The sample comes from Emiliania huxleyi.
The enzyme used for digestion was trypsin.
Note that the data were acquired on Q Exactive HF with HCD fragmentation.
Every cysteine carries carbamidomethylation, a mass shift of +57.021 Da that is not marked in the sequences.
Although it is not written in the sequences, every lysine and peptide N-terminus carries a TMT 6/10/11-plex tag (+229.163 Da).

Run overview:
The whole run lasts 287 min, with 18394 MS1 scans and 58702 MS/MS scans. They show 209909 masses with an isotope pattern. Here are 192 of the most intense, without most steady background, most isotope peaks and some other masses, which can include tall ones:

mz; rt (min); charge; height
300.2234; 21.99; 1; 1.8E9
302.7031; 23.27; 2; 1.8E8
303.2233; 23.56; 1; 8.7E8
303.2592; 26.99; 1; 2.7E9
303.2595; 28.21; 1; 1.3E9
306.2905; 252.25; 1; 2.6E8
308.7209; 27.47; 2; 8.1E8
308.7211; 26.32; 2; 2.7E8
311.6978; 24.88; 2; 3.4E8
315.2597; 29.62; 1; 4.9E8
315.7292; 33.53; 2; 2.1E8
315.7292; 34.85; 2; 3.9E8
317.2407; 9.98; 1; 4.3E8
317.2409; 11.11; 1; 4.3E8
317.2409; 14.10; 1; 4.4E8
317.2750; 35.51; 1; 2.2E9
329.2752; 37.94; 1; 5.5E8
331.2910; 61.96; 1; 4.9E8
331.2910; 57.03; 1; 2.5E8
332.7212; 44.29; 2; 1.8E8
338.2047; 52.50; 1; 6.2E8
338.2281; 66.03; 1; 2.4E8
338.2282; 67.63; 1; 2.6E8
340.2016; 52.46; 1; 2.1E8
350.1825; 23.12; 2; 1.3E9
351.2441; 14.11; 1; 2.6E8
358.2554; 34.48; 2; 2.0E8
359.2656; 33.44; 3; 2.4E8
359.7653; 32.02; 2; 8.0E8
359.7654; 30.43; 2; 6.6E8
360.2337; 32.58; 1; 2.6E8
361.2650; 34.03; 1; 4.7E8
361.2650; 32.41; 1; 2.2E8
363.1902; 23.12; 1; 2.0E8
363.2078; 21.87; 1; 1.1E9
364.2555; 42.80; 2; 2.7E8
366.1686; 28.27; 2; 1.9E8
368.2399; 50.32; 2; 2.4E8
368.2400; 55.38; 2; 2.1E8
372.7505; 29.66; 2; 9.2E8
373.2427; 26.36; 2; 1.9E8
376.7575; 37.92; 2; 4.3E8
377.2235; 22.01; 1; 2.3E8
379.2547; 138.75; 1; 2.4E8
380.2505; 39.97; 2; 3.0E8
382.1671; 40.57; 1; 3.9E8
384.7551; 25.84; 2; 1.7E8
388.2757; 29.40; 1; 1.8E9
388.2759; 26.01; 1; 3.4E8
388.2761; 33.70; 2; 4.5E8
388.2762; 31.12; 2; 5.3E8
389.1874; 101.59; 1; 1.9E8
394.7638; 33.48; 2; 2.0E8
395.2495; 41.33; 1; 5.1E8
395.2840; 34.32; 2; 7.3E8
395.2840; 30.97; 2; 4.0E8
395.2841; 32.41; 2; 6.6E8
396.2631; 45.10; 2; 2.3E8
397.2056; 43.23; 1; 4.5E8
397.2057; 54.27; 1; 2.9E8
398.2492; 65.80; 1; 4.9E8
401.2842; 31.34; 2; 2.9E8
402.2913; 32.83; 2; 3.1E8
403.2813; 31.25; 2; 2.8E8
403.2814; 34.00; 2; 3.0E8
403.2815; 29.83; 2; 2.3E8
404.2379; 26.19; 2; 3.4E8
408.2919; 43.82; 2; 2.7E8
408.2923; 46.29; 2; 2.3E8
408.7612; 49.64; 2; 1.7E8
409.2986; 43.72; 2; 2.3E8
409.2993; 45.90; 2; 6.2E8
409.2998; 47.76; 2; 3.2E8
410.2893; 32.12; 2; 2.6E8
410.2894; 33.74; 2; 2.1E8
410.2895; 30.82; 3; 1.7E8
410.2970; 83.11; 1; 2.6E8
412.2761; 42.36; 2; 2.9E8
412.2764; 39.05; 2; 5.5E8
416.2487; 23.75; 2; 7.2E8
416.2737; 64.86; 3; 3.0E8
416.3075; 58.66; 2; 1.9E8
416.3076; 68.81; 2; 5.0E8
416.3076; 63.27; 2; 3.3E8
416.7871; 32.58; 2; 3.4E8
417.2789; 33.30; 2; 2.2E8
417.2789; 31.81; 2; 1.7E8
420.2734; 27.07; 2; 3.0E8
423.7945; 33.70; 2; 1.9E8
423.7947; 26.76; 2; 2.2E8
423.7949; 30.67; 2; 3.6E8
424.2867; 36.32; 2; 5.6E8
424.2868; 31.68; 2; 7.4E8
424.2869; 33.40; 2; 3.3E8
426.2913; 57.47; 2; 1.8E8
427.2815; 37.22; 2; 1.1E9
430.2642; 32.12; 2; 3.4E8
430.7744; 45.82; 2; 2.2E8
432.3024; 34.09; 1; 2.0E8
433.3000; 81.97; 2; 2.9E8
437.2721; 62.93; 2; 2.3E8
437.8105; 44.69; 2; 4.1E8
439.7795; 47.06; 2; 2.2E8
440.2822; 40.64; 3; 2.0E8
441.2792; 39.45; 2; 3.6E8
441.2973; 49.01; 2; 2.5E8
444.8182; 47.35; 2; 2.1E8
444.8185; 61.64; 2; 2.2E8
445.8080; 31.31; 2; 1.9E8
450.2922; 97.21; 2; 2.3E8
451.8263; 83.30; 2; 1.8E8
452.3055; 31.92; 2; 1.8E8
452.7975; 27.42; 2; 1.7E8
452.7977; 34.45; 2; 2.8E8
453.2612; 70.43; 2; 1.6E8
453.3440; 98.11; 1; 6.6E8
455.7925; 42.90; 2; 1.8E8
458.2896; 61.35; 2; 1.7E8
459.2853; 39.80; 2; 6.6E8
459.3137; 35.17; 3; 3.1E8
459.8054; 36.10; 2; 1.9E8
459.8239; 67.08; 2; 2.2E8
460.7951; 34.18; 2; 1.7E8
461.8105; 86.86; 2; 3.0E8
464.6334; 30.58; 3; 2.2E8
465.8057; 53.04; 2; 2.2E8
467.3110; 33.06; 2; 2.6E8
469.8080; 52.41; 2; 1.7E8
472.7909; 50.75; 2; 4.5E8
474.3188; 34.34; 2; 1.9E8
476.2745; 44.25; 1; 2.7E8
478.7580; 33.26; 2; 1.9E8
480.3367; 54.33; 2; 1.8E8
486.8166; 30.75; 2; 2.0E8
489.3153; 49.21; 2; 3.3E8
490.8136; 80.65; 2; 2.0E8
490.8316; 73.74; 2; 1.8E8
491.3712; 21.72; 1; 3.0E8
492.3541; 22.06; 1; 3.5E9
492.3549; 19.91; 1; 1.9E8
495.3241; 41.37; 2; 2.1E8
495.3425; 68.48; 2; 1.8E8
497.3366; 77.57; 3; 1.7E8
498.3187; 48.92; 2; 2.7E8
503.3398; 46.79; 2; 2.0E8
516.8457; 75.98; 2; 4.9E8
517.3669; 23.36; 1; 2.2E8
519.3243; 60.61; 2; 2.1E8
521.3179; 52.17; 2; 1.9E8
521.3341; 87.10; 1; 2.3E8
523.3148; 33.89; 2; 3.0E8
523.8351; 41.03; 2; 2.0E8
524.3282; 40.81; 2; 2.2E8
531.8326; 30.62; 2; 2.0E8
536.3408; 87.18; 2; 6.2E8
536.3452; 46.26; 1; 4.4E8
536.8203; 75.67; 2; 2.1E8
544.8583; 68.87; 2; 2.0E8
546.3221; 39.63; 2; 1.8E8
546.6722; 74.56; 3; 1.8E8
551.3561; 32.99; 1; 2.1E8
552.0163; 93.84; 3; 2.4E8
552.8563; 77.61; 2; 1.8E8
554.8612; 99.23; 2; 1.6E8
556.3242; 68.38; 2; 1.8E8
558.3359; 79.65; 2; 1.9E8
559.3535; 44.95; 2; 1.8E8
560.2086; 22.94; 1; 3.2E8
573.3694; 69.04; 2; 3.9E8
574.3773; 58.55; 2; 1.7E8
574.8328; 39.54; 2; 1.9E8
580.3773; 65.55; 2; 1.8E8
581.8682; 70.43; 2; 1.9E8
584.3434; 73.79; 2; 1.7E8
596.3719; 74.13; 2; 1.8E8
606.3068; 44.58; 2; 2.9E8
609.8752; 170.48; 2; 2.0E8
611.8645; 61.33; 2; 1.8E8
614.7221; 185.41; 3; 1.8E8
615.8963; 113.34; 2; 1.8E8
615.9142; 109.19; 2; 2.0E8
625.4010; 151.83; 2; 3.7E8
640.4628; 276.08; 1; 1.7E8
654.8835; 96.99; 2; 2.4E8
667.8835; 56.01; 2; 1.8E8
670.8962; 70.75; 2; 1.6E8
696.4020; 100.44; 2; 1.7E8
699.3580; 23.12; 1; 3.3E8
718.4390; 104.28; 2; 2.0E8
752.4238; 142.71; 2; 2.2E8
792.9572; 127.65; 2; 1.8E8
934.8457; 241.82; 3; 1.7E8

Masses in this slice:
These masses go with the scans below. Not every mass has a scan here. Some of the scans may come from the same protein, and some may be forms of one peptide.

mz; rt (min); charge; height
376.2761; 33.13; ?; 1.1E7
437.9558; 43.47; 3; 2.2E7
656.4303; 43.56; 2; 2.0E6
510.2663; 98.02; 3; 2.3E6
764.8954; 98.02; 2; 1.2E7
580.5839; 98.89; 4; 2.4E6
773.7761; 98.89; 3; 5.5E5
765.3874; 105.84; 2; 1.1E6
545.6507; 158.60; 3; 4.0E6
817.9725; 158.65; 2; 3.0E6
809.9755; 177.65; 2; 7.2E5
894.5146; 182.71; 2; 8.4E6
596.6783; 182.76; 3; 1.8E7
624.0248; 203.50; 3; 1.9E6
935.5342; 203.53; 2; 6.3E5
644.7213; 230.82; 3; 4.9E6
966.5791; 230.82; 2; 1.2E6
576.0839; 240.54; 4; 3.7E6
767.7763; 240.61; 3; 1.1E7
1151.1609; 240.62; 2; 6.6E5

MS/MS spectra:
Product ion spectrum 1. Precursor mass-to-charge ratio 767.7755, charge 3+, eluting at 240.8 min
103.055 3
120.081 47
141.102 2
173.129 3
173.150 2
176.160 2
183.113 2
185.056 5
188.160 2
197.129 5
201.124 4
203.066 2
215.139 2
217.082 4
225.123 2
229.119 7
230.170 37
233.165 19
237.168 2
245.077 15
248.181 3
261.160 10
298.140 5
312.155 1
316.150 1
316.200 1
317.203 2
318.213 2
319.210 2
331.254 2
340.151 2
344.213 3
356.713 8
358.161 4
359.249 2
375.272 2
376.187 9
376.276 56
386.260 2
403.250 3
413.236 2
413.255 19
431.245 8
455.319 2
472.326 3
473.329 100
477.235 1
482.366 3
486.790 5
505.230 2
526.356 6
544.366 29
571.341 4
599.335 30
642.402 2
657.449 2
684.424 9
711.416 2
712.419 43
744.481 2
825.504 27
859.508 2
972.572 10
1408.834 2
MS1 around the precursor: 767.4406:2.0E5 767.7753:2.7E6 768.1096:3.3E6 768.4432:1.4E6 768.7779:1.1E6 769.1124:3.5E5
Peptide: NSPAIIFIDEIDSIAPK
Probability correct: 99%
Source protein: Cell division cycle protein 48 (EMIHUDRAFT_439359, R1B302)
Assigned peaks:
103.055 3 n/a
120.081 47 imm F
141.102 2 n/a
173.129 3 internal SI-28
173.150 2 n/a
176.160 2 n/a
183.113 2 internal SI-18
185.056 5 internal DS-18
188.160 2 n/a
197.129 5 n/a
201.124 4 internal SI
203.066 2 internal DS
215.139 2 n/a
217.082 4 internal DE-28
225.123 2 n/a
229.119 7 internal ID
230.170 37 intact tag
233.165 19 internal IF-28
237.168 2 y2^2
245.077 15 internal DE
248.181 3 n/a
261.160 10 internal IF
298.140 5 internal IDS-18
312.155 1 n/a
316.150 1 internal IDS
316.200 1 n/a
317.203 2 n/a
318.213 2 n/a
319.210 2 n/a
331.254 2 n/a
340.151 2 internal IDE-18
344.213 3 b1
356.713 8 n/a
358.161 4 internal IDE
359.249 2 y1-17
375.272 2 n/a
376.187 9 internal FID
376.276 56 y1
386.260 2 n/a
403.250 3 a2
413.236 2 b2-18
413.255 19 n/a
431.245 8 b2
455.319 2 y2-18
472.326 3 n/a
473.329 100 y2
477.235 1 n/a
482.366 3 n/a
486.790 5 n/a
505.230 2 internal FIDE
526.356 6 y3-18
544.366 29 y3
571.341 4 a4
599.335 30 b4
642.402 2 n/a
657.449 2 y4
684.424 9 a5
711.416 2 n/a
712.419 43 b5
744.481 2 y5
825.504 27 b6
859.508 2 y6
972.572 10 b7
1408.834 2 n/a

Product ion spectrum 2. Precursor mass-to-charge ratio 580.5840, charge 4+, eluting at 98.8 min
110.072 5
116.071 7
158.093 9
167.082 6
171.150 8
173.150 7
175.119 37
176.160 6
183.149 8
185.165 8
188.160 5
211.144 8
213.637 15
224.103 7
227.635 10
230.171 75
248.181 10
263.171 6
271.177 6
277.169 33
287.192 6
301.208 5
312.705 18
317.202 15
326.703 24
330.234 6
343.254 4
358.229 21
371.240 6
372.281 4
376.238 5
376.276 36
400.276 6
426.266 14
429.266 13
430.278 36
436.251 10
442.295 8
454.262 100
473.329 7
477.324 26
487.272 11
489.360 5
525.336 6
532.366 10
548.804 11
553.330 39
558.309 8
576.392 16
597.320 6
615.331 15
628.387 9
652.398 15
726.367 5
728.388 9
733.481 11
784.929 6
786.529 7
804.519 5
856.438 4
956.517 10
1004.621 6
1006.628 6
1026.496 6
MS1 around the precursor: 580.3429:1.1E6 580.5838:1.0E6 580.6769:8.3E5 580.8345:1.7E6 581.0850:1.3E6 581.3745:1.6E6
Peptide: SHVVVIGATNRPNSIDAALR
Probability correct: 90%
Source protein: Cell division cycle protein 48 (EMIHUDRAFT_439359, R1B302)
Assigned peaks:
110.072 5 imm H
116.071 7 n/a
158.093 9 y1-17
167.082 6 n/a
171.150 8 n/a
173.150 7 n/a
175.119 37 y1
176.160 6 n/a
183.149 8 n/a
185.165 8 n/a
188.160 5 n/a
211.144 8 n/a
213.637 15 n/a
224.103 7 n/a
227.635 10 b2^2
230.171 75 intact tag
248.181 10 n/a
263.171 6 n/a
271.177 6 y2-17
277.169 33 b3^2
287.192 6 n/a
301.208 5 n/a
312.705 18 n/a
317.202 15 b1
326.703 24 b4^2
330.234 6 n/a
343.254 4 n/a
358.229 21 n/a
371.240 6 n/a
372.281 4 n/a
376.238 5 b5^2
376.276 36 n/a
400.276 6 n/a
426.266 14 a2
429.266 13 n/a
430.278 36 y4
436.251 10 b2-18
442.295 8 n/a
454.262 100 b2
473.329 7 n/a
477.324 26 n/a
487.272 11 n/a
489.360 5 n/a
525.336 6 a3
532.366 10 n/a
548.804 11 n/a
553.330 39 b3
558.309 8 n/a
576.392 16 n/a
597.320 6 n/a
615.331 15 n/a
628.387 9 n/a
652.398 15 b4
726.367 5 n/a
728.388 9 y14^2
733.481 11 n/a
784.929 6 y15^2
786.529 7 n/a
804.519 5 n/a
856.438 4 n/a
956.517 10 y9
1004.621 6 n/a
1006.628 6 n/a
1026.496 6 n/a
Likely interfering peptide: AGEAGPSGPPLVTK (3+), giving 358.229 b2; 376.276 y1; 477.324 y2; 487.272 b3; 558.309 b4; 576.392 y3; 615.331 b5; 786.529 y5; 856.438 b8

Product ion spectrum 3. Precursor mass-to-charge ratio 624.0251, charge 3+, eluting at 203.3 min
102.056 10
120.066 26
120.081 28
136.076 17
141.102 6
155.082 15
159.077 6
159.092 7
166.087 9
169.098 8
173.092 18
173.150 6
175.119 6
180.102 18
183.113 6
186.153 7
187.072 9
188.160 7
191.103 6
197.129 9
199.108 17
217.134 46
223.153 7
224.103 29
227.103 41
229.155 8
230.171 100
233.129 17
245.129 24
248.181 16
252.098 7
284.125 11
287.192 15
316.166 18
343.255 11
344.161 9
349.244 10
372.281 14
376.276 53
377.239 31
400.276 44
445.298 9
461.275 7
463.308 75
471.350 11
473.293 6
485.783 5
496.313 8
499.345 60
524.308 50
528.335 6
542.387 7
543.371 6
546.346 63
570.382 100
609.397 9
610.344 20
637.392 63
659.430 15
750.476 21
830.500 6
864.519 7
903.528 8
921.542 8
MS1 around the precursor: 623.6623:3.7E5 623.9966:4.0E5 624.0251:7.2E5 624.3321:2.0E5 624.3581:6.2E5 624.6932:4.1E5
Peptide: FFLINGPEIM[Oxidation]SK
Probability correct: 99%
Source protein: Cell division cycle protein 48 (EMIHUDRAFT_439359, R1B302)
Assigned peaks:
102.056 10 imm E
120.066 26 n/a
120.081 28 imm F
136.076 17 n/a
141.102 6 n/a
155.082 15 n/a
159.077 6 n/a
159.092 7 n/a
166.087 9 n/a
169.098 8 n/a
173.092 18 n/a
173.150 6 n/a
175.119 6 n/a
180.102 18 n/a
183.113 6 n/a
186.153 7 n/a
187.072 9 n/a
188.160 7 n/a
191.103 6 n/a
197.129 9 n/a
199.108 17 n/a
217.134 46 n/a
223.153 7 y2-18^2
224.103 29 n/a
227.103 41 n/a
229.155 8 n/a
230.171 100 intact tag
233.129 17 n/a
245.129 24 n/a
248.181 16 n/a
252.098 7 n/a
284.125 11 internal GPE
287.192 15 n/a
316.166 18 n/a
343.255 11 n/a
344.161 9 n/a
349.244 10 a1
372.281 14 n/a
376.276 53 y1
377.239 31 b1
400.276 44 n/a
445.298 9 y2-18
461.275 7 n/a
463.308 75 y2
471.350 11 n/a
473.293 6 n/a
485.783 5 n/a
496.313 8 a2
499.345 60 n/a
524.308 50 b2
528.335 6 n/a
542.387 7 n/a
543.371 6 n/a
546.346 63 y3-64
570.382 100 n/a
609.397 9 a3
610.344 20 y3
637.392 63 b3
659.430 15 y4-64
750.476 21 b4
830.500 6 n/a
864.519 7 b5
903.528 8 b6-18
921.542 8 b6

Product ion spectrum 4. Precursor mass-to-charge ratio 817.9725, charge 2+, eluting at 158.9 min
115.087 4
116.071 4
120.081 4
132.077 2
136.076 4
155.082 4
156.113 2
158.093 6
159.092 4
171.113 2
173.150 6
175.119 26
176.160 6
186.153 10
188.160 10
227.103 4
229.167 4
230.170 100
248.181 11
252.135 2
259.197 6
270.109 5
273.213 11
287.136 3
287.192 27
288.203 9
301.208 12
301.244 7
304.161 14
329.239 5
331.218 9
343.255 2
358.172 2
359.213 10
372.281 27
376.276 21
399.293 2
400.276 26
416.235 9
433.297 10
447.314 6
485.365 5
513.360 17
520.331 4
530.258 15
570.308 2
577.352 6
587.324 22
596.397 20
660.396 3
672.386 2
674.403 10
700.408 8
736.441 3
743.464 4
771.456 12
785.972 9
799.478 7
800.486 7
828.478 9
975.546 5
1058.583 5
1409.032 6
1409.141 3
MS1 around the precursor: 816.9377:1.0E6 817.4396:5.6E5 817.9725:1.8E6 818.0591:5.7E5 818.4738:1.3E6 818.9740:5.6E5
Peptide: GILM[Oxidation]FGPPGSGK
Probability correct: 99%
Source protein: Cell division cycle protein 48 (EMIHUDRAFT_439359, R1B302)
Assigned peaks:
115.087 4 n/a
116.071 4 n/a
120.081 4 imm F
132.077 2 n/a
136.076 4 n/a
155.082 4 n/a
156.113 2 n/a
158.093 6 n/a
159.092 4 n/a
171.113 2 n/a
173.150 6 n/a
175.119 26 n/a
176.160 6 n/a
186.153 10 n/a
188.160 10 n/a
227.103 4 n/a
229.167 4 n/a
230.170 100 intact tag
248.181 11 n/a
252.135 2 internal GPP
259.197 6 a1
270.109 5 n/a
273.213 11 n/a
287.136 3 n/a
287.192 27 b1
288.203 9 n/a
301.208 12 n/a
301.244 7 n/a
304.161 14 n/a
329.239 5 n/a
331.218 9 n/a
343.255 2 n/a
358.172 2 n/a
359.213 10 n/a
372.281 27 a2
376.276 21 y1
399.293 2 n/a
400.276 26 b2
416.235 9 n/a
433.297 10 y2
447.314 6 n/a
485.365 5 a3
513.360 17 b3
520.331 4 y3
530.258 15 n/a
570.308 2 n/a
577.352 6 y4
587.324 22 n/a
596.397 20 b4-64
660.396 3 b4
672.386 2 n/a
674.403 10 y5
700.408 8 n/a
736.441 3 n/a
743.464 4 b5-64
771.456 12 y6
785.972 9 precursor-64^2
799.478 7 n/a
800.486 7 b6-64
828.478 9 y7
975.546 5 y8
1058.583 5 b8
1409.032 6 n/a
1409.141 3 n/a

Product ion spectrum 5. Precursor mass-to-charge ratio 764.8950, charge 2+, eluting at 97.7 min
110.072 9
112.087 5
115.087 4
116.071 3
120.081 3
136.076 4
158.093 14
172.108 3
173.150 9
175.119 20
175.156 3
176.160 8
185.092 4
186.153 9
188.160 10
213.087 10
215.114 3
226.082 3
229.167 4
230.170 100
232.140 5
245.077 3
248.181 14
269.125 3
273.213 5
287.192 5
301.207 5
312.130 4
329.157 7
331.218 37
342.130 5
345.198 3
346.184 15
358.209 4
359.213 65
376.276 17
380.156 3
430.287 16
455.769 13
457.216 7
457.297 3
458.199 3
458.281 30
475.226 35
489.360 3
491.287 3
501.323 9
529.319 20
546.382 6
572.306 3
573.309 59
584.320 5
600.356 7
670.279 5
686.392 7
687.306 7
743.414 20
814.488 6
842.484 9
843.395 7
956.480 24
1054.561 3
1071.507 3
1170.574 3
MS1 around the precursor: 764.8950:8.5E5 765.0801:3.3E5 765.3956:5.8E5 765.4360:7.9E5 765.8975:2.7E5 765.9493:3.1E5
Peptide: EVDIGVPDENGR
Probability correct: 99%
Source protein: Cell division cycle protein 48 (EMIHUDRAFT_439359, R1B302)
Assigned peaks:
110.072 9 n/a
112.087 5 imm R-17
115.087 4 n/a
116.071 3 n/a
120.081 3 n/a
136.076 4 n/a
158.093 14 y1-17
172.108 3 n/a
173.150 9 n/a
175.119 20 y1
175.156 3 n/a
176.160 8 n/a
185.092 4 internal PD-28
186.153 9 n/a
188.160 10 n/a
213.087 10 internal PD
215.114 3 y2-17
226.082 3 n/a
229.167 4 n/a
230.170 100 intact tag
232.140 5 y2
245.077 3 internal DE
248.181 14 n/a
269.125 3 n/a
273.213 5 n/a
287.192 5 n/a
301.207 5 n/a
312.130 4 n/a
329.157 7 y3-17
331.218 37 a1
342.130 5 internal PDE
345.198 3 n/a
346.184 15 y3
358.209 4 n/a
359.213 65 b1
376.276 17 n/a
380.156 3 n/a
430.287 16 a2
455.769 13 n/a
457.216 7 y4-18
457.297 3 n/a
458.199 3 y4-17
458.281 30 b2
475.226 35 y4
489.360 3 n/a
491.287 3 n/a
501.323 9 n/a
529.319 20 n/a
546.382 6 n/a
572.306 3 n/a
573.309 59 b3
584.320 5 n/a
600.356 7 n/a
670.279 5 y6-17
686.392 7 b4
687.306 7 y6
743.414 20 b5
814.488 6 a6
842.484 9 b6
843.395 7 y8
956.480 24 y9
1054.561 3 b8
1071.507 3 y10
1170.574 3 y11

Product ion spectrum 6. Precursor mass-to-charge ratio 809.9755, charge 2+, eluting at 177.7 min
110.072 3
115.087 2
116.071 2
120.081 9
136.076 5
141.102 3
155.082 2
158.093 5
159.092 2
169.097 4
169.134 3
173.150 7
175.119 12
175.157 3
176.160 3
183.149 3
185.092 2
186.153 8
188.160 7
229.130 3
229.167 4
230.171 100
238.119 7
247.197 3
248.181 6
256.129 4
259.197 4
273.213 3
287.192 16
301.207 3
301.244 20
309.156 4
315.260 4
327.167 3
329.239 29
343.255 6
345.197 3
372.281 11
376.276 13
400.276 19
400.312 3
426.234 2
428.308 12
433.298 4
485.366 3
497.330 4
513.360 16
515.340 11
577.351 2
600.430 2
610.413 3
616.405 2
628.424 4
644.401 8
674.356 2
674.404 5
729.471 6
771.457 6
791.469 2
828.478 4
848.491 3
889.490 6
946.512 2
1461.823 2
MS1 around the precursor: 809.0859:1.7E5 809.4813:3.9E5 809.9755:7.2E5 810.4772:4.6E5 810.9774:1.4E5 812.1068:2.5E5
Relative to scan 4, the neutral mass is about 15.99 Da lighter. The peaks in common include scan 4's b2, b3, y1, y2, y4, y5, y6 and y7. Moved by the same mass: that scan's b4 to 644.401.
Peptide: GILMFGPPGSGK
Probability correct: 99%
Source protein: Cell division cycle protein 48 (EMIHUDRAFT_439359, R1B302)
Assigned peaks:
110.072 3 n/a
115.087 2 n/a
116.071 2 n/a
120.081 9 imm F
136.076 5 n/a
141.102 3 n/a
155.082 2 n/a
158.093 5 n/a
159.092 2 n/a
169.097 4 n/a
169.134 3 n/a
173.150 7 n/a
175.119 12 n/a
175.157 3 n/a
176.160 3 n/a
183.149 3 n/a
185.092 2 n/a
186.153 8 n/a
188.160 7 n/a
229.130 3 n/a
229.167 4 n/a
230.171 100 intact tag
238.119 7 n/a
247.197 3 n/a
248.181 6 n/a
256.129 4 n/a
259.197 4 a1
273.213 3 n/a
287.192 16 b1
301.207 3 n/a
301.244 20 n/a
309.156 4 internal GPPG
315.260 4 n/a
327.167 3 n/a
329.239 29 n/a
343.255 6 n/a
345.197 3 n/a
372.281 11 a2
376.276 13 y1
400.276 19 b2
400.312 3 n/a
426.234 2 n/a
428.308 12 n/a
433.298 4 y2
485.366 3 a3
497.330 4 n/a
513.360 16 b3
515.340 11 n/a
577.351 2 y4
600.430 2 n/a
610.413 3 n/a
616.405 2 a4
628.424 4 n/a
644.401 8 b4
674.356 2 n/a
674.404 5 y5
729.471 6 n/a
771.457 6 y6
791.469 2 b5
828.478 4 y7
848.491 3 b6
889.490 6 n/a
946.512 2 n/a
1461.823 2 n/a

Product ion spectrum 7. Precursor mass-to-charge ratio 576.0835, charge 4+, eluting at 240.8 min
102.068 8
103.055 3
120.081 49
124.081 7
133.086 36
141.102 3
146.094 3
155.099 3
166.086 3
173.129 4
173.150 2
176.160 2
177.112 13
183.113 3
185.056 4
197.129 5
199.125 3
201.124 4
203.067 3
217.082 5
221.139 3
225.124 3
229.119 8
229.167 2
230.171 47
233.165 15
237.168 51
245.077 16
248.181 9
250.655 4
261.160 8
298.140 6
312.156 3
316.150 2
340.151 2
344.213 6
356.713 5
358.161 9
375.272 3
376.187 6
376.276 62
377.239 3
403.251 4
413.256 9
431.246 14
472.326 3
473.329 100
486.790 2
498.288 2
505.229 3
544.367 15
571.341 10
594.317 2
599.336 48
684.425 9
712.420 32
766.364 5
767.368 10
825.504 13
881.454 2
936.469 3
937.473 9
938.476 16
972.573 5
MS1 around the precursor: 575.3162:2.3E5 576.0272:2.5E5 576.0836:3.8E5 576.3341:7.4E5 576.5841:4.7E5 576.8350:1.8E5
Same neutral mass as scan 1, at another charge and at about the same time. The peaks in common include that scan's b4, b5, b6, b7, y1, y2, y2^2 and y3.
Peptide: NSPAIIFIDEIDSIAPK
Probability correct: 99%
Source protein: Cell division cycle protein 48 (EMIHUDRAFT_439359, R1B302)
Assigned peaks:
102.068 8 n/a
103.055 3 n/a
120.081 49 imm F
124.081 7 n/a
133.086 36 n/a
141.102 3 n/a
146.094 3 n/a
155.099 3 n/a
166.086 3 n/a
173.129 4 internal SI-28
173.150 2 n/a
176.160 2 n/a
177.112 13 n/a
183.113 3 internal SI-18
185.056 4 internal DS-18
197.129 5 n/a
199.125 3 n/a
201.124 4 internal SI
203.067 3 internal DS
217.082 5 internal DE-28
221.139 3 n/a
225.124 3 n/a
229.119 8 internal ID
229.167 2 n/a
230.171 47 intact tag
233.165 15 internal IF-28
237.168 51 y2^2
245.077 16 internal DE
248.181 9 n/a
250.655 4 n/a
261.160 8 internal IF
298.140 6 internal IDS-18
312.156 3 n/a
316.150 2 internal IDS
340.151 2 internal IDE-18
344.213 6 b1
356.713 5 n/a
358.161 9 internal IDE
375.272 3 n/a
376.187 6 internal FID
376.276 62 y1
377.239 3 n/a
403.251 4 a2
413.256 9 n/a
431.246 14 b2
472.326 3 n/a
473.329 100 y2
486.790 2 n/a
498.288 2 n/a
505.229 3 internal FIDE
544.367 15 y3
571.341 10 a4
594.317 2 n/a
599.336 48 b4
684.425 9 a5
712.420 32 b5
766.364 5 n/a
767.368 10 n/a
825.504 13 b6
881.454 2 n/a
936.469 3 n/a
937.473 9 n/a
938.476 16 n/a
972.573 5 b7

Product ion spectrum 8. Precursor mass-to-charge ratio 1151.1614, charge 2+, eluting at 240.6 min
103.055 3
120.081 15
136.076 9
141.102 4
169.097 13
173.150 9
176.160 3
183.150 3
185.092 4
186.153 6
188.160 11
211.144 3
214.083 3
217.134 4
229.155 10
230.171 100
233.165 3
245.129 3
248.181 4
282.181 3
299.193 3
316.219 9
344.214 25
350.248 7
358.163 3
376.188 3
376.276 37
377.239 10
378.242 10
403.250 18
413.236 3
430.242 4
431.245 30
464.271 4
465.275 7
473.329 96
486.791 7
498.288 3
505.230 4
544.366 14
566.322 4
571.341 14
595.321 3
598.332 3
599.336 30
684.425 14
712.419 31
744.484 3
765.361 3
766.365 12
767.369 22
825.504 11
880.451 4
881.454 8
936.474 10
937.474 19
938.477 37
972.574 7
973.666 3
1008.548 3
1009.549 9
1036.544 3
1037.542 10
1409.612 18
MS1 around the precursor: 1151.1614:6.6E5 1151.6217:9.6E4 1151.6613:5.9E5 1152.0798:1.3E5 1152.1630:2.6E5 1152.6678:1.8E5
The same neutral mass as scan 7, at another charge and at about the same time. Recurring here: scan 7's b2, b4, b5, b6, b7, y1, y2 and y3.
Peptide: NSPAIIFIDEIDSIAPK
Probability correct: 99%
Source protein: Cell division cycle protein 48 (EMIHUDRAFT_439359, R1B302)
Assigned peaks:
103.055 3 n/a
120.081 15 imm F
136.076 9 n/a
141.102 4 internal PA-28
169.097 13 internal PA
173.150 9 n/a
176.160 3 n/a
183.150 3 n/a
185.092 4 internal SP
186.153 6 n/a
188.160 11 n/a
211.144 3 n/a
214.083 3 n/a
217.134 4 n/a
229.155 10 n/a
230.171 100 intact tag
233.165 3 n/a
245.129 3 n/a
248.181 4 n/a
282.181 3 internal PAI
299.193 3 n/a
316.219 9 a1
344.214 25 b1
350.248 7 n/a
358.163 3 internal IDE
376.188 3 internal FID
376.276 37 y1
377.239 10 n/a
378.242 10 n/a
403.250 18 a2
413.236 3 b2-18
430.242 4 n/a
431.245 30 b2
464.271 4 n/a
465.275 7 n/a
473.329 96 y2
486.791 7 n/a
498.288 3 n/a
505.230 4 internal FIDE
544.366 14 y3
566.322 4 n/a
571.341 14 a4
595.321 3 n/a
598.332 3 n/a
599.336 30 b4
684.425 14 a5
712.419 31 b5
744.484 3 y5
765.361 3 n/a
766.365 12 n/a
767.369 22 n/a
825.504 11 b6
880.451 4 n/a
881.454 8 n/a
936.474 10 n/a
937.474 19 n/a
938.477 37 n/a
972.574 7 b7
973.666 3 n/a
1008.548 3 n/a
1009.549 9 n/a
1036.544 3 n/a
1037.542 10 n/a
1409.612 18 n/a

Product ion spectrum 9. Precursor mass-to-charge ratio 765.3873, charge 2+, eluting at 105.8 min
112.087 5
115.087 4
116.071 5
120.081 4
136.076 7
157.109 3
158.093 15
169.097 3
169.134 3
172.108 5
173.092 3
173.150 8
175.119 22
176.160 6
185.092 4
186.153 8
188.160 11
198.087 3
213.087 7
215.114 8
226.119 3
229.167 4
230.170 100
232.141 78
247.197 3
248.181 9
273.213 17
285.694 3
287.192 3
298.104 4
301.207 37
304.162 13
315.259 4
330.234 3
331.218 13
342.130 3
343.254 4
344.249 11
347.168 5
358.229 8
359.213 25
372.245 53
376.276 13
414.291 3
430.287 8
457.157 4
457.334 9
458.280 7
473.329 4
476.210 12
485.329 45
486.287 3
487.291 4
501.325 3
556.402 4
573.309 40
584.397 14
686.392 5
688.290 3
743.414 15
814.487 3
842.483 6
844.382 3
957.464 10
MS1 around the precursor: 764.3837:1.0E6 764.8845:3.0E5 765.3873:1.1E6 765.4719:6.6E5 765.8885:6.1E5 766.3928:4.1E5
Against scan 5, this peptide measures about 0.98 Da heavier. Shared peaks include that scan's b1, b2, b3, b4, b5, b6, y1 and y2. Shifted by that mass: scan 5's y3 to 347.168, y4 to 476.210, y6 to 688.290, y8 to 844.382, y9 to 957.464.
Peptide: EVDIGVPDEN[Deamidated]GR
Probability correct: 99%
Source protein: Cell division cycle protein 48 (EMIHUDRAFT_439359, R1B302)
Assigned peaks:
112.087 5 imm R-17
115.087 4 n/a
116.071 5 n/a
120.081 4 n/a
136.076 7 n/a
157.109 3 y1-18
158.093 15 y1-17
169.097 3 n/a
169.134 3 n/a
172.108 5 n/a
173.092 3 n/a
173.150 8 n/a
175.119 22 y1
176.160 6 n/a
185.092 4 n/a
186.153 8 n/a
188.160 11 n/a
198.087 3 n/a
213.087 7 n/a
215.114 8 y2-17
226.119 3 n/a
229.167 4 n/a
230.170 100 intact tag
232.141 78 y2
247.197 3 n/a
248.181 9 n/a
273.213 17 n/a
285.694 3 n/a
287.192 3 n/a
298.104 4 n/a
301.207 37 n/a
304.162 13 n/a
315.259 4 n/a
330.234 3 n/a
331.218 13 a1
342.130 3 internal PDE
343.254 4 n/a
344.249 11 n/a
347.168 5 y3
358.229 8 n/a
359.213 25 b1
372.245 53 n/a
376.276 13 n/a
414.291 3 n/a
430.287 8 a2
457.157 4 internal PDEN[Deamidated]
457.334 9 n/a
458.280 7 b2
473.329 4 n/a
476.210 12 y4
485.329 45 n/a
486.287 3 n/a
487.291 4 n/a
501.325 3 n/a
556.402 4 n/a
573.309 40 b3
584.397 14 n/a
686.392 5 b4
688.290 3 y6
743.414 15 b5
814.487 3 a6
842.483 6 b6
844.382 3 y8
957.464 10 y9

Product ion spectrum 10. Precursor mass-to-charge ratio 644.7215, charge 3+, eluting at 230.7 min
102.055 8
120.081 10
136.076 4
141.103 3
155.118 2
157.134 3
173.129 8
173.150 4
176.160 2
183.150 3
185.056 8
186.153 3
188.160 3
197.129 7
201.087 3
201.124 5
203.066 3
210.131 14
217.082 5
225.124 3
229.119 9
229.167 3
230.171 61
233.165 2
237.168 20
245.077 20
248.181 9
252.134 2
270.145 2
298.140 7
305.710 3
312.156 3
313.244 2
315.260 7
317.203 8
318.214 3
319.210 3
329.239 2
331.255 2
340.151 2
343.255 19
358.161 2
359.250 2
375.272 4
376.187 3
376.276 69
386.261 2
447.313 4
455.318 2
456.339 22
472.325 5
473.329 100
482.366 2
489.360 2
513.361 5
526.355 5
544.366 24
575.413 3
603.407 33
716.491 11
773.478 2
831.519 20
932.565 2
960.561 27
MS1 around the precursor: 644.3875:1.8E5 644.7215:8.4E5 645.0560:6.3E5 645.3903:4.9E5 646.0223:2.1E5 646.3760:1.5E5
Compared with scan 1, the neutral mass is about 369.16 Da lighter. Shared peaks include that scan's y1, y2, y2^2 and y3. Shifted by that mass: scan 1's b5 to 343.255 (b1 here), b6 to 456.339 (b2 here), b7 to 603.407 (b3 here).
Peptide: IIFIDEIDSIAPK
Probability correct: 99%
Source protein: Cell division cycle protein 48 (EMIHUDRAFT_439359, R1B302)
Assigned peaks:
102.055 8 imm E
120.081 10 imm F
136.076 4 n/a
141.103 3 n/a
155.118 2 n/a
157.134 3 n/a
173.129 8 internal SI-28
173.150 4 n/a
176.160 2 n/a
183.150 3 n/a
185.056 8 internal DS-18
186.153 3 n/a
188.160 3 n/a
197.129 7 n/a
201.087 3 n/a
201.124 5 internal SI
203.066 3 internal DS
210.131 14 n/a
217.082 5 internal DE-28
225.124 3 n/a
229.119 9 internal ID
229.167 3 n/a
230.171 61 intact tag
233.165 2 n/a
237.168 20 y2^2
245.077 20 internal DE
248.181 9 n/a
252.134 2 n/a
270.145 2 n/a
298.140 7 n/a
305.710 3 n/a
312.156 3 n/a
313.244 2 n/a
315.260 7 a1
317.203 8 n/a
318.214 3 n/a
319.210 3 n/a
329.239 2 n/a
331.255 2 n/a
340.151 2 internal IDE-18
343.255 19 b1
358.161 2 internal IDE
359.250 2 y1-17
375.272 4 n/a
376.187 3 internal FID
376.276 69 y1
386.261 2 n/a
447.313 4 n/a
455.318 2 y2-18
456.339 22 b2
472.325 5 n/a
473.329 100 y2
482.366 2 n/a
489.360 2 n/a
513.361 5 n/a
526.355 5 y3-18
544.366 24 y3
575.413 3 a3
603.407 33 b3
716.491 11 b4
773.478 2 n/a
831.519 20 b5
932.565 2 a6
960.561 27 b6

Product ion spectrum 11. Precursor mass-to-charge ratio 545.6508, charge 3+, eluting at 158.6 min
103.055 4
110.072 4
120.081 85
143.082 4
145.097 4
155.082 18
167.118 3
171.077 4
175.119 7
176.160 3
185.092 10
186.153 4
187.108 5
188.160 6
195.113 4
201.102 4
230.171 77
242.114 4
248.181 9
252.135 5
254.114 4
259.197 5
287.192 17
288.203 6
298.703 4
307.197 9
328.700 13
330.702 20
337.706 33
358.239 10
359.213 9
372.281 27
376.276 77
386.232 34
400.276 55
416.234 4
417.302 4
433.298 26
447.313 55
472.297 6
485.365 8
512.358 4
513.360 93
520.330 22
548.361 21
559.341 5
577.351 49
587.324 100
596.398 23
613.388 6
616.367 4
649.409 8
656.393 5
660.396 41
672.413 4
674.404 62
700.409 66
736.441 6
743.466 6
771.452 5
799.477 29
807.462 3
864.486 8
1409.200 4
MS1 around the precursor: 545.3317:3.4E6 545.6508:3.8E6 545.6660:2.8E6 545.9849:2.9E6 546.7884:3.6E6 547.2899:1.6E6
The same neutral mass as scan 4, at another charge and at about the same time. The peaks in common include that scan's b3, b4, y1, y2, y3, y4, y5 and y6.
Peptide: GILM[Oxidation]FGPPGSGK
Probability correct: 99%
Source protein: Cell division cycle protein 48 (EMIHUDRAFT_439359, R1B302)
Assigned peaks:
103.055 4 n/a
110.072 4 n/a
120.081 85 imm F
143.082 4 n/a
145.097 4 n/a
155.082 18 internal GP
167.118 3 internal PP-28
171.077 4 n/a
175.119 7 n/a
176.160 3 n/a
185.092 10 n/a
186.153 4 n/a
187.108 5 n/a
188.160 6 n/a
195.113 4 internal PP
201.102 4 n/a
230.171 77 intact tag
242.114 4 internal PGS
248.181 9 n/a
252.135 5 internal GPP
254.114 4 n/a
259.197 5 a1
287.192 17 b1
288.203 6 n/a
298.703 4 n/a
307.197 9 n/a
328.700 13 y5-18^2
330.702 20 n/a
337.706 33 y5^2
358.239 10 n/a
359.213 9 n/a
372.281 27 a2
376.276 77 y1
386.232 34 y6^2
400.276 55 b2
416.234 4 n/a
417.302 4 n/a
433.298 26 y2
447.313 55 n/a
472.297 6 n/a
485.365 8 a3
512.358 4 n/a
513.360 93 b3
520.330 22 y3
548.361 21 n/a
559.341 5 y4-18
577.351 49 y4
587.324 100 n/a
596.398 23 b4-64
613.388 6 n/a
616.367 4 n/a
649.409 8 n/a
656.393 5 y5-18
660.396 41 b4
672.413 4 n/a
674.404 62 y5
700.409 66 n/a
736.441 6 n/a
743.466 6 b5-64
771.452 5 y6
799.477 29 n/a
807.462 3 b5
864.486 8 b6
1409.200 4 n/a

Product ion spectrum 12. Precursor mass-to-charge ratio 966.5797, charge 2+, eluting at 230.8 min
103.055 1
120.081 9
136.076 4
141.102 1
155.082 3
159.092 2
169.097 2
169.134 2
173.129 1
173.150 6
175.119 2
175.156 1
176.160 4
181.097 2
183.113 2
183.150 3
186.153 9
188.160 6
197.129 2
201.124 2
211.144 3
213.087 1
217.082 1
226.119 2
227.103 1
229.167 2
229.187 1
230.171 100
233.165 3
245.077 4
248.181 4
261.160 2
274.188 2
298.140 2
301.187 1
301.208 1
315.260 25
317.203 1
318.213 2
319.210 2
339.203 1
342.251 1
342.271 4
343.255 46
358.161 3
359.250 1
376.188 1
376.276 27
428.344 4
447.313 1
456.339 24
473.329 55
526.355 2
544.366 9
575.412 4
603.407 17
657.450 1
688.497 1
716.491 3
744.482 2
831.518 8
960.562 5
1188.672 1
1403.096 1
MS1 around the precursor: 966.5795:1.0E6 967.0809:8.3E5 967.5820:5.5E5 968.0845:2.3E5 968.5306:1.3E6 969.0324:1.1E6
Same neutral mass as scan 10, in a different charge state and at about the same time. The peaks in common include that scan's b2, b3, b4, b5, b6, y1, y2 and y3.
Peptide: IIFIDEIDSIAPK
Probability correct: 99%
Source protein: Cell division cycle protein 48 (EMIHUDRAFT_439359, R1B302)
Assigned peaks:
103.055 1 n/a
120.081 9 imm F
136.076 4 n/a
141.102 1 internal AP-28
155.082 3 n/a
159.092 2 n/a
169.097 2 internal AP
169.134 2 n/a
173.129 1 internal SI-28
173.150 6 n/a
175.119 2 n/a
175.156 1 n/a
176.160 4 n/a
181.097 2 n/a
183.113 2 internal SI-18
183.150 3 n/a
186.153 9 n/a
188.160 6 n/a
197.129 2 n/a
201.124 2 internal SI
211.144 3 n/a
213.087 1 n/a
217.082 1 internal DE-28
226.119 2 n/a
227.103 1 n/a
229.167 2 n/a
229.187 1 n/a
230.171 100 intact tag
233.165 3 internal IF-28
245.077 4 internal DE
248.181 4 n/a
261.160 2 internal IF
274.188 2 n/a
298.140 2 n/a
301.187 1 n/a
301.208 1 n/a
315.260 25 a1
317.203 1 n/a
318.213 2 n/a
319.210 2 n/a
339.203 1 n/a
342.251 1 n/a
342.271 4 n/a
343.255 46 b1
358.161 3 internal IDE
359.250 1 y1-17
376.188 1 internal FID
376.276 27 y1
428.344 4 a2
447.313 1 n/a
456.339 24 b2
473.329 55 y2
526.355 2 y3-18
544.366 9 y3
575.412 4 a3
603.407 17 b3
657.450 1 y4
688.497 1 a4
716.491 3 b4
744.482 2 y5
831.518 8 b5
960.562 5 b6
1188.672 1 b8
1403.096 1 n/a

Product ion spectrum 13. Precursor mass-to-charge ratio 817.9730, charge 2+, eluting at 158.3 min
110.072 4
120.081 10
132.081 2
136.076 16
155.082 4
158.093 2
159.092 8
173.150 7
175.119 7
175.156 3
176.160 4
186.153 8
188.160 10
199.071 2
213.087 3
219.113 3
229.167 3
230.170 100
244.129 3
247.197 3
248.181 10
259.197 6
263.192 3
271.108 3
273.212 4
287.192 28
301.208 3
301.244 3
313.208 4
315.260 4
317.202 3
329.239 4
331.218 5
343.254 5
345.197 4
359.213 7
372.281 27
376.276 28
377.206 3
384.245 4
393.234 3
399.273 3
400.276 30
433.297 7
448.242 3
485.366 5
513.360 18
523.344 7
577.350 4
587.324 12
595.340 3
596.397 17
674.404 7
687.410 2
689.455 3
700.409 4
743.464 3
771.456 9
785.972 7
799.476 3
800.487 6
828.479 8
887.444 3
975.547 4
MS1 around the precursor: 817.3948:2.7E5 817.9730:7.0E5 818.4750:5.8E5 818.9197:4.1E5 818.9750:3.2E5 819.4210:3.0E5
The same neutral mass as scan 11, in a different charge state and at about the same time. The peaks in common include that scan's b1, b2, b3, y1, y2, y4, y5 and y6.
Peptide: GILM[Oxidation]FGPPGSGK
Probability correct: 99%
Source protein: Cell division cycle protein 48 (EMIHUDRAFT_439359, R1B302)
Assigned peaks:
110.072 4 n/a
120.081 10 imm F
132.081 2 n/a
136.076 16 n/a
155.082 4 n/a
158.093 2 n/a
159.092 8 n/a
173.150 7 n/a
175.119 7 n/a
175.156 3 n/a
176.160 4 n/a
186.153 8 n/a
188.160 10 n/a
199.071 2 n/a
213.087 3 n/a
219.113 3 n/a
229.167 3 n/a
230.170 100 intact tag
244.129 3 n/a
247.197 3 n/a
248.181 10 n/a
259.197 6 a1
263.192 3 n/a
271.108 3 n/a
273.212 4 n/a
287.192 28 b1
301.208 3 n/a
301.244 3 n/a
313.208 4 n/a
315.260 4 n/a
317.202 3 n/a
329.239 4 n/a
331.218 5 n/a
343.254 5 n/a
345.197 4 n/a
359.213 7 n/a
372.281 27 a2
376.276 28 y1
377.206 3 n/a
384.245 4 n/a
393.234 3 n/a
399.273 3 n/a
400.276 30 b2
433.297 7 y2
448.242 3 n/a
485.366 5 a3
513.360 18 b3
523.344 7 n/a
577.350 4 y4
587.324 12 n/a
595.340 3 n/a
596.397 17 b4-64
674.404 7 y5
687.410 2 n/a
689.455 3 n/a
700.409 4 n/a
743.464 3 b5-64
771.456 9 y6
785.972 7 precursor-64^2
799.476 3 n/a
800.487 6 b6-64
828.479 8 y7
887.444 3 n/a
975.547 4 y8

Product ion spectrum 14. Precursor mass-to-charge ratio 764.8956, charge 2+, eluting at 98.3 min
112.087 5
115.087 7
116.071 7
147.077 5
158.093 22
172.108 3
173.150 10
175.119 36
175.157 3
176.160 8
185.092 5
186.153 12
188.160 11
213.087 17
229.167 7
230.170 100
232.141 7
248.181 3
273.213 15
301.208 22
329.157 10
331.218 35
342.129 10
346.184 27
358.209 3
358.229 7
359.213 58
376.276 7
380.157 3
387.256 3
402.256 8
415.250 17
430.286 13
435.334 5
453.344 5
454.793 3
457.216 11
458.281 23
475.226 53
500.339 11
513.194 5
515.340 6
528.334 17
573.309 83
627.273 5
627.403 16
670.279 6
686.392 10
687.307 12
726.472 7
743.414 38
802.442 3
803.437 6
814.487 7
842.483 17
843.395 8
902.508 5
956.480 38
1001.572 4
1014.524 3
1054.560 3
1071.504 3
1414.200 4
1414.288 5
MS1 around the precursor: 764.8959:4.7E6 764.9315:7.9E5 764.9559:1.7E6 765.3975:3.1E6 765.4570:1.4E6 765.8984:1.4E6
Same precursor as scan 5. Recurring here: that scan's y1, y2, y3, y4, y6, y8, y9 and y10.
Peptide: EVDIGVPDENGR
Probability correct: 99%
Source protein: Cell division cycle protein 48 (EMIHUDRAFT_439359, R1B302)
Assigned peaks:
112.087 5 imm R-17
115.087 7 n/a
116.071 7 n/a
147.077 5 n/a
158.093 22 y1-17
172.108 3 n/a
173.150 10 n/a
175.119 36 y1
175.157 3 n/a
176.160 8 n/a
185.092 5 internal PD-28
186.153 12 n/a
188.160 11 n/a
213.087 17 internal PD
229.167 7 n/a
230.170 100 intact tag
232.141 7 y2
248.181 3 n/a
273.213 15 n/a
301.208 22 n/a
329.157 10 y3-17
331.218 35 a1
342.129 10 internal PDE
346.184 27 y3
358.209 3 n/a
358.229 7 n/a
359.213 58 b1
376.276 7 n/a
380.157 3 n/a
387.256 3 n/a
402.256 8 n/a
415.250 17 n/a
430.286 13 a2
435.334 5 n/a
453.344 5 n/a
454.793 3 n/a
457.216 11 y4-18
458.281 23 b2
475.226 53 y4
500.339 11 n/a
513.194 5 internal PDENG
515.340 6 n/a
528.334 17 n/a
573.309 83 b3
627.273 5 n/a
627.403 16 n/a
670.279 6 y6-17
686.392 10 b4
687.307 12 y6
726.472 7 n/a
743.414 38 b5
802.442 3 n/a
803.437 6 n/a
814.487 7 a6
842.483 17 b6
843.395 8 y8
902.508 5 n/a
956.480 38 y9
1001.572 4 n/a
1014.524 3 n/a
1054.560 3 b8
1071.504 3 y10
1414.200 4 n/a
1414.288 5 n/a
Likely interfering peptide: ANLVVVTGAQATR (2+), giving 415.250 b2; 528.334 b3; 627.403 b4; 726.472 b5; 803.437 y8; 902.508 y9; 1001.572 y10

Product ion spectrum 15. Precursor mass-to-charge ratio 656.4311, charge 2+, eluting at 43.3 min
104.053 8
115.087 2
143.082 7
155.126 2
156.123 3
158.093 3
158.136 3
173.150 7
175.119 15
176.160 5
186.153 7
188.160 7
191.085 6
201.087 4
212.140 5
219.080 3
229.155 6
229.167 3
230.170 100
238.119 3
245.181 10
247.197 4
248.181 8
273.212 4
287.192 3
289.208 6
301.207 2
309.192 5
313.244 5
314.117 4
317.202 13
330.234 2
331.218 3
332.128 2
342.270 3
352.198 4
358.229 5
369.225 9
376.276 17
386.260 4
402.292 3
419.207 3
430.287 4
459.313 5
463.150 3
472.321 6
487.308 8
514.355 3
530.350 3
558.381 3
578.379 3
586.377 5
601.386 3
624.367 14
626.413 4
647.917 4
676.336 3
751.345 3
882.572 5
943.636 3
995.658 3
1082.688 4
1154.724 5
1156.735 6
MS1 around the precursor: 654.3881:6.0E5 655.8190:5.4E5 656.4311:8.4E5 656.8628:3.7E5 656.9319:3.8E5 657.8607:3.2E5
Peptide: SIGVKPPR
Probability correct: 99%
Source protein: Cell division cycle protein 48 (EMIHUDRAFT_439359, R1B302)
Assigned peaks:
104.053 8 n/a
115.087 2 n/a
143.082 7 n/a
155.126 2 n/a
156.123 3 n/a
158.093 3 y1-17
158.136 3 n/a
173.150 7 n/a
175.119 15 y1
176.160 5 n/a
186.153 7 n/a
188.160 7 n/a
191.085 6 n/a
201.087 4 n/a
212.140 5 n/a
219.080 3 n/a
229.155 6 n/a
229.167 3 n/a
230.170 100 intact tag
238.119 3 n/a
245.181 10 n/a
247.197 4 n/a
248.181 8 n/a
273.212 4 n/a
287.192 3 n/a
289.208 6 a1
301.207 2 n/a
309.192 5 n/a
313.244 5 n/a
314.117 4 n/a
317.202 13 b1
330.234 2 n/a
331.218 3 n/a
332.128 2 n/a
342.270 3 n/a
352.198 4 y3-17
358.229 5 n/a
369.225 9 y3
376.276 17 n/a
386.260 4 n/a
402.292 3 a2
419.207 3 n/a
430.287 4 b2
459.313 5 a3
463.150 3 n/a
472.321 6 b5^2
487.308 8 b3
514.355 3 internal GVK
530.350 3 n/a
558.381 3 a4
578.379 3 n/a
586.377 5 b4
601.386 3 n/a
624.367 14 n/a
626.413 4 n/a
647.917 4 precursor-17^2
676.336 3 n/a
751.345 3 n/a
882.572 5 y6
943.636 3 b5
995.658 3 y7
1082.688 4 n/a
1154.724 5 n/a
1156.735 6 n/a

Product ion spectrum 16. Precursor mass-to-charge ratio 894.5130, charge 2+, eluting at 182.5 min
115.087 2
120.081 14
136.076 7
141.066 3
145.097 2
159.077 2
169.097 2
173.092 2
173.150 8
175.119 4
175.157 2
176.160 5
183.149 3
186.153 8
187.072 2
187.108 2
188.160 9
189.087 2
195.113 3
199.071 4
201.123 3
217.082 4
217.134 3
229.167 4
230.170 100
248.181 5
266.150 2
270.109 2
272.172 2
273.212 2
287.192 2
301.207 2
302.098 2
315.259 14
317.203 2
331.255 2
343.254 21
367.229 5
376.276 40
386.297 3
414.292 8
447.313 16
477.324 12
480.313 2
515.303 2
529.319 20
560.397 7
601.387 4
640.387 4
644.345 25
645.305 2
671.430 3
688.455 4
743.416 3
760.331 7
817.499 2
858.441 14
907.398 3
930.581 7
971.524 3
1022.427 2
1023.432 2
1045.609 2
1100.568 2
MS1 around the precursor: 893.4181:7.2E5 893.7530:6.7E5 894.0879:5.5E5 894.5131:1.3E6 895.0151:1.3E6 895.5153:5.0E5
Peptide: LADDVDLEQLAK
Probability correct: 99%
Source protein: Cell division cycle protein 48 (EMIHUDRAFT_439359, R1B302)
Assigned peaks:
115.087 2 n/a
120.081 14 n/a
136.076 7 n/a
141.066 3 n/a
145.097 2 n/a
159.077 2 internal AD-28
169.097 2 n/a
173.092 2 n/a
173.150 8 n/a
175.119 4 n/a
175.157 2 n/a
176.160 5 n/a
183.149 3 n/a
186.153 8 n/a
187.072 2 internal AD
187.108 2 n/a
188.160 9 n/a
189.087 2 n/a
195.113 3 n/a
199.071 4 n/a
201.123 3 n/a
217.082 4 n/a
217.134 3 n/a
229.167 4 n/a
230.170 100 intact tag
248.181 5 n/a
266.150 2 n/a
270.109 2 n/a
272.172 2 n/a
273.212 2 n/a
287.192 2 n/a
301.207 2 n/a
302.098 2 internal ADD
315.259 14 a1
317.203 2 n/a
331.255 2 n/a
343.254 21 b1
367.229 5 n/a
376.276 40 y1
386.297 3 a2
414.292 8 b2
447.313 16 y2
477.324 12 n/a
480.313 2 n/a
515.303 2 n/a
529.319 20 b3
560.397 7 y3
601.387 4 n/a
640.387 4 n/a
644.345 25 b4
645.305 2 n/a
671.430 3 y4-17
688.455 4 y4
743.416 3 b5
760.331 7 n/a
817.499 2 y5
858.441 14 b6
907.398 3 n/a
930.581 7 y6
971.524 3 b7
1022.427 2 n/a
1023.432 2 n/a
1045.609 2 y7
1100.568 2 b8

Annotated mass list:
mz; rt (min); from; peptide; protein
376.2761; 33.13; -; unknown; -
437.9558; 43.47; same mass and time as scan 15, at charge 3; SIGVKPPR; Cell division cycle protein 48 (R1B302)
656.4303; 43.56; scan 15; SIGVKPPR; Cell division cycle protein 48 (R1B302)
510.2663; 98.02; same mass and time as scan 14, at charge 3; EVDIGVPDENGR; Cell division cycle protein 48 (R1B302)
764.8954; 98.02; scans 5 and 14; EVDIGVPDENGR; Cell division cycle protein 48 (R1B302)
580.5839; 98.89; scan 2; SHVVVIGATNRPNSIDAALR; Cell division cycle protein 48 (R1B302)
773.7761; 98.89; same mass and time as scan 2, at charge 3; SHVVVIGATNRPNSIDAALR; Cell division cycle protein 48 (R1B302)
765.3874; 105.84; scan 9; EVDIGVPDEN[Deamidated]GR; Cell division cycle protein 48 (R1B302)
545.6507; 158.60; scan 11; GILM[Oxidation]FGPPGSGK; Cell division cycle protein 48 (R1B302)
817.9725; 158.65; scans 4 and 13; GILM[Oxidation]FGPPGSGK; Cell division cycle protein 48 (R1B302)
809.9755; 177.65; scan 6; GILMFGPPGSGK; Cell division cycle protein 48 (R1B302)
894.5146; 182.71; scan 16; LADDVDLEQLAK; Cell division cycle protein 48 (R1B302)
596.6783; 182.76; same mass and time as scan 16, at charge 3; LADDVDLEQLAK; Cell division cycle protein 48 (R1B302)
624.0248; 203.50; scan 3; FFLINGPEIM[Oxidation]SK; Cell division cycle protein 48 (R1B302)
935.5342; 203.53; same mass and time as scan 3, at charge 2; FFLINGPEIM[Oxidation]SK; Cell division cycle protein 48 (R1B302)
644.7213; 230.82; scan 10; IIFIDEIDSIAPK; Cell division cycle protein 48 (R1B302)
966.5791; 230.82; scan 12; IIFIDEIDSIAPK; Cell division cycle protein 48 (R1B302)
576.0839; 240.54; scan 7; NSPAIIFIDEIDSIAPK; Cell division cycle protein 48 (R1B302)
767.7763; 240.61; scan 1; NSPAIIFIDEIDSIAPK; Cell division cycle protein 48 (R1B302)
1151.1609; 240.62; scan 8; NSPAIIFIDEIDSIAPK; Cell division cycle protein 48 (R1B302)

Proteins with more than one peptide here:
- Scans 1, 2, 3, 4, 5, 6, 7, 8, 9, 10, 11, 12, 13, 14, 15 and 16: 8 peptides of Cell division cycle protein 48 (EMIHUDRAFT_439359, R1B302). These scans cover residues 225-244, 259-270, 289-305, 332-351, 359-370 and 383-394 of its 800 residues.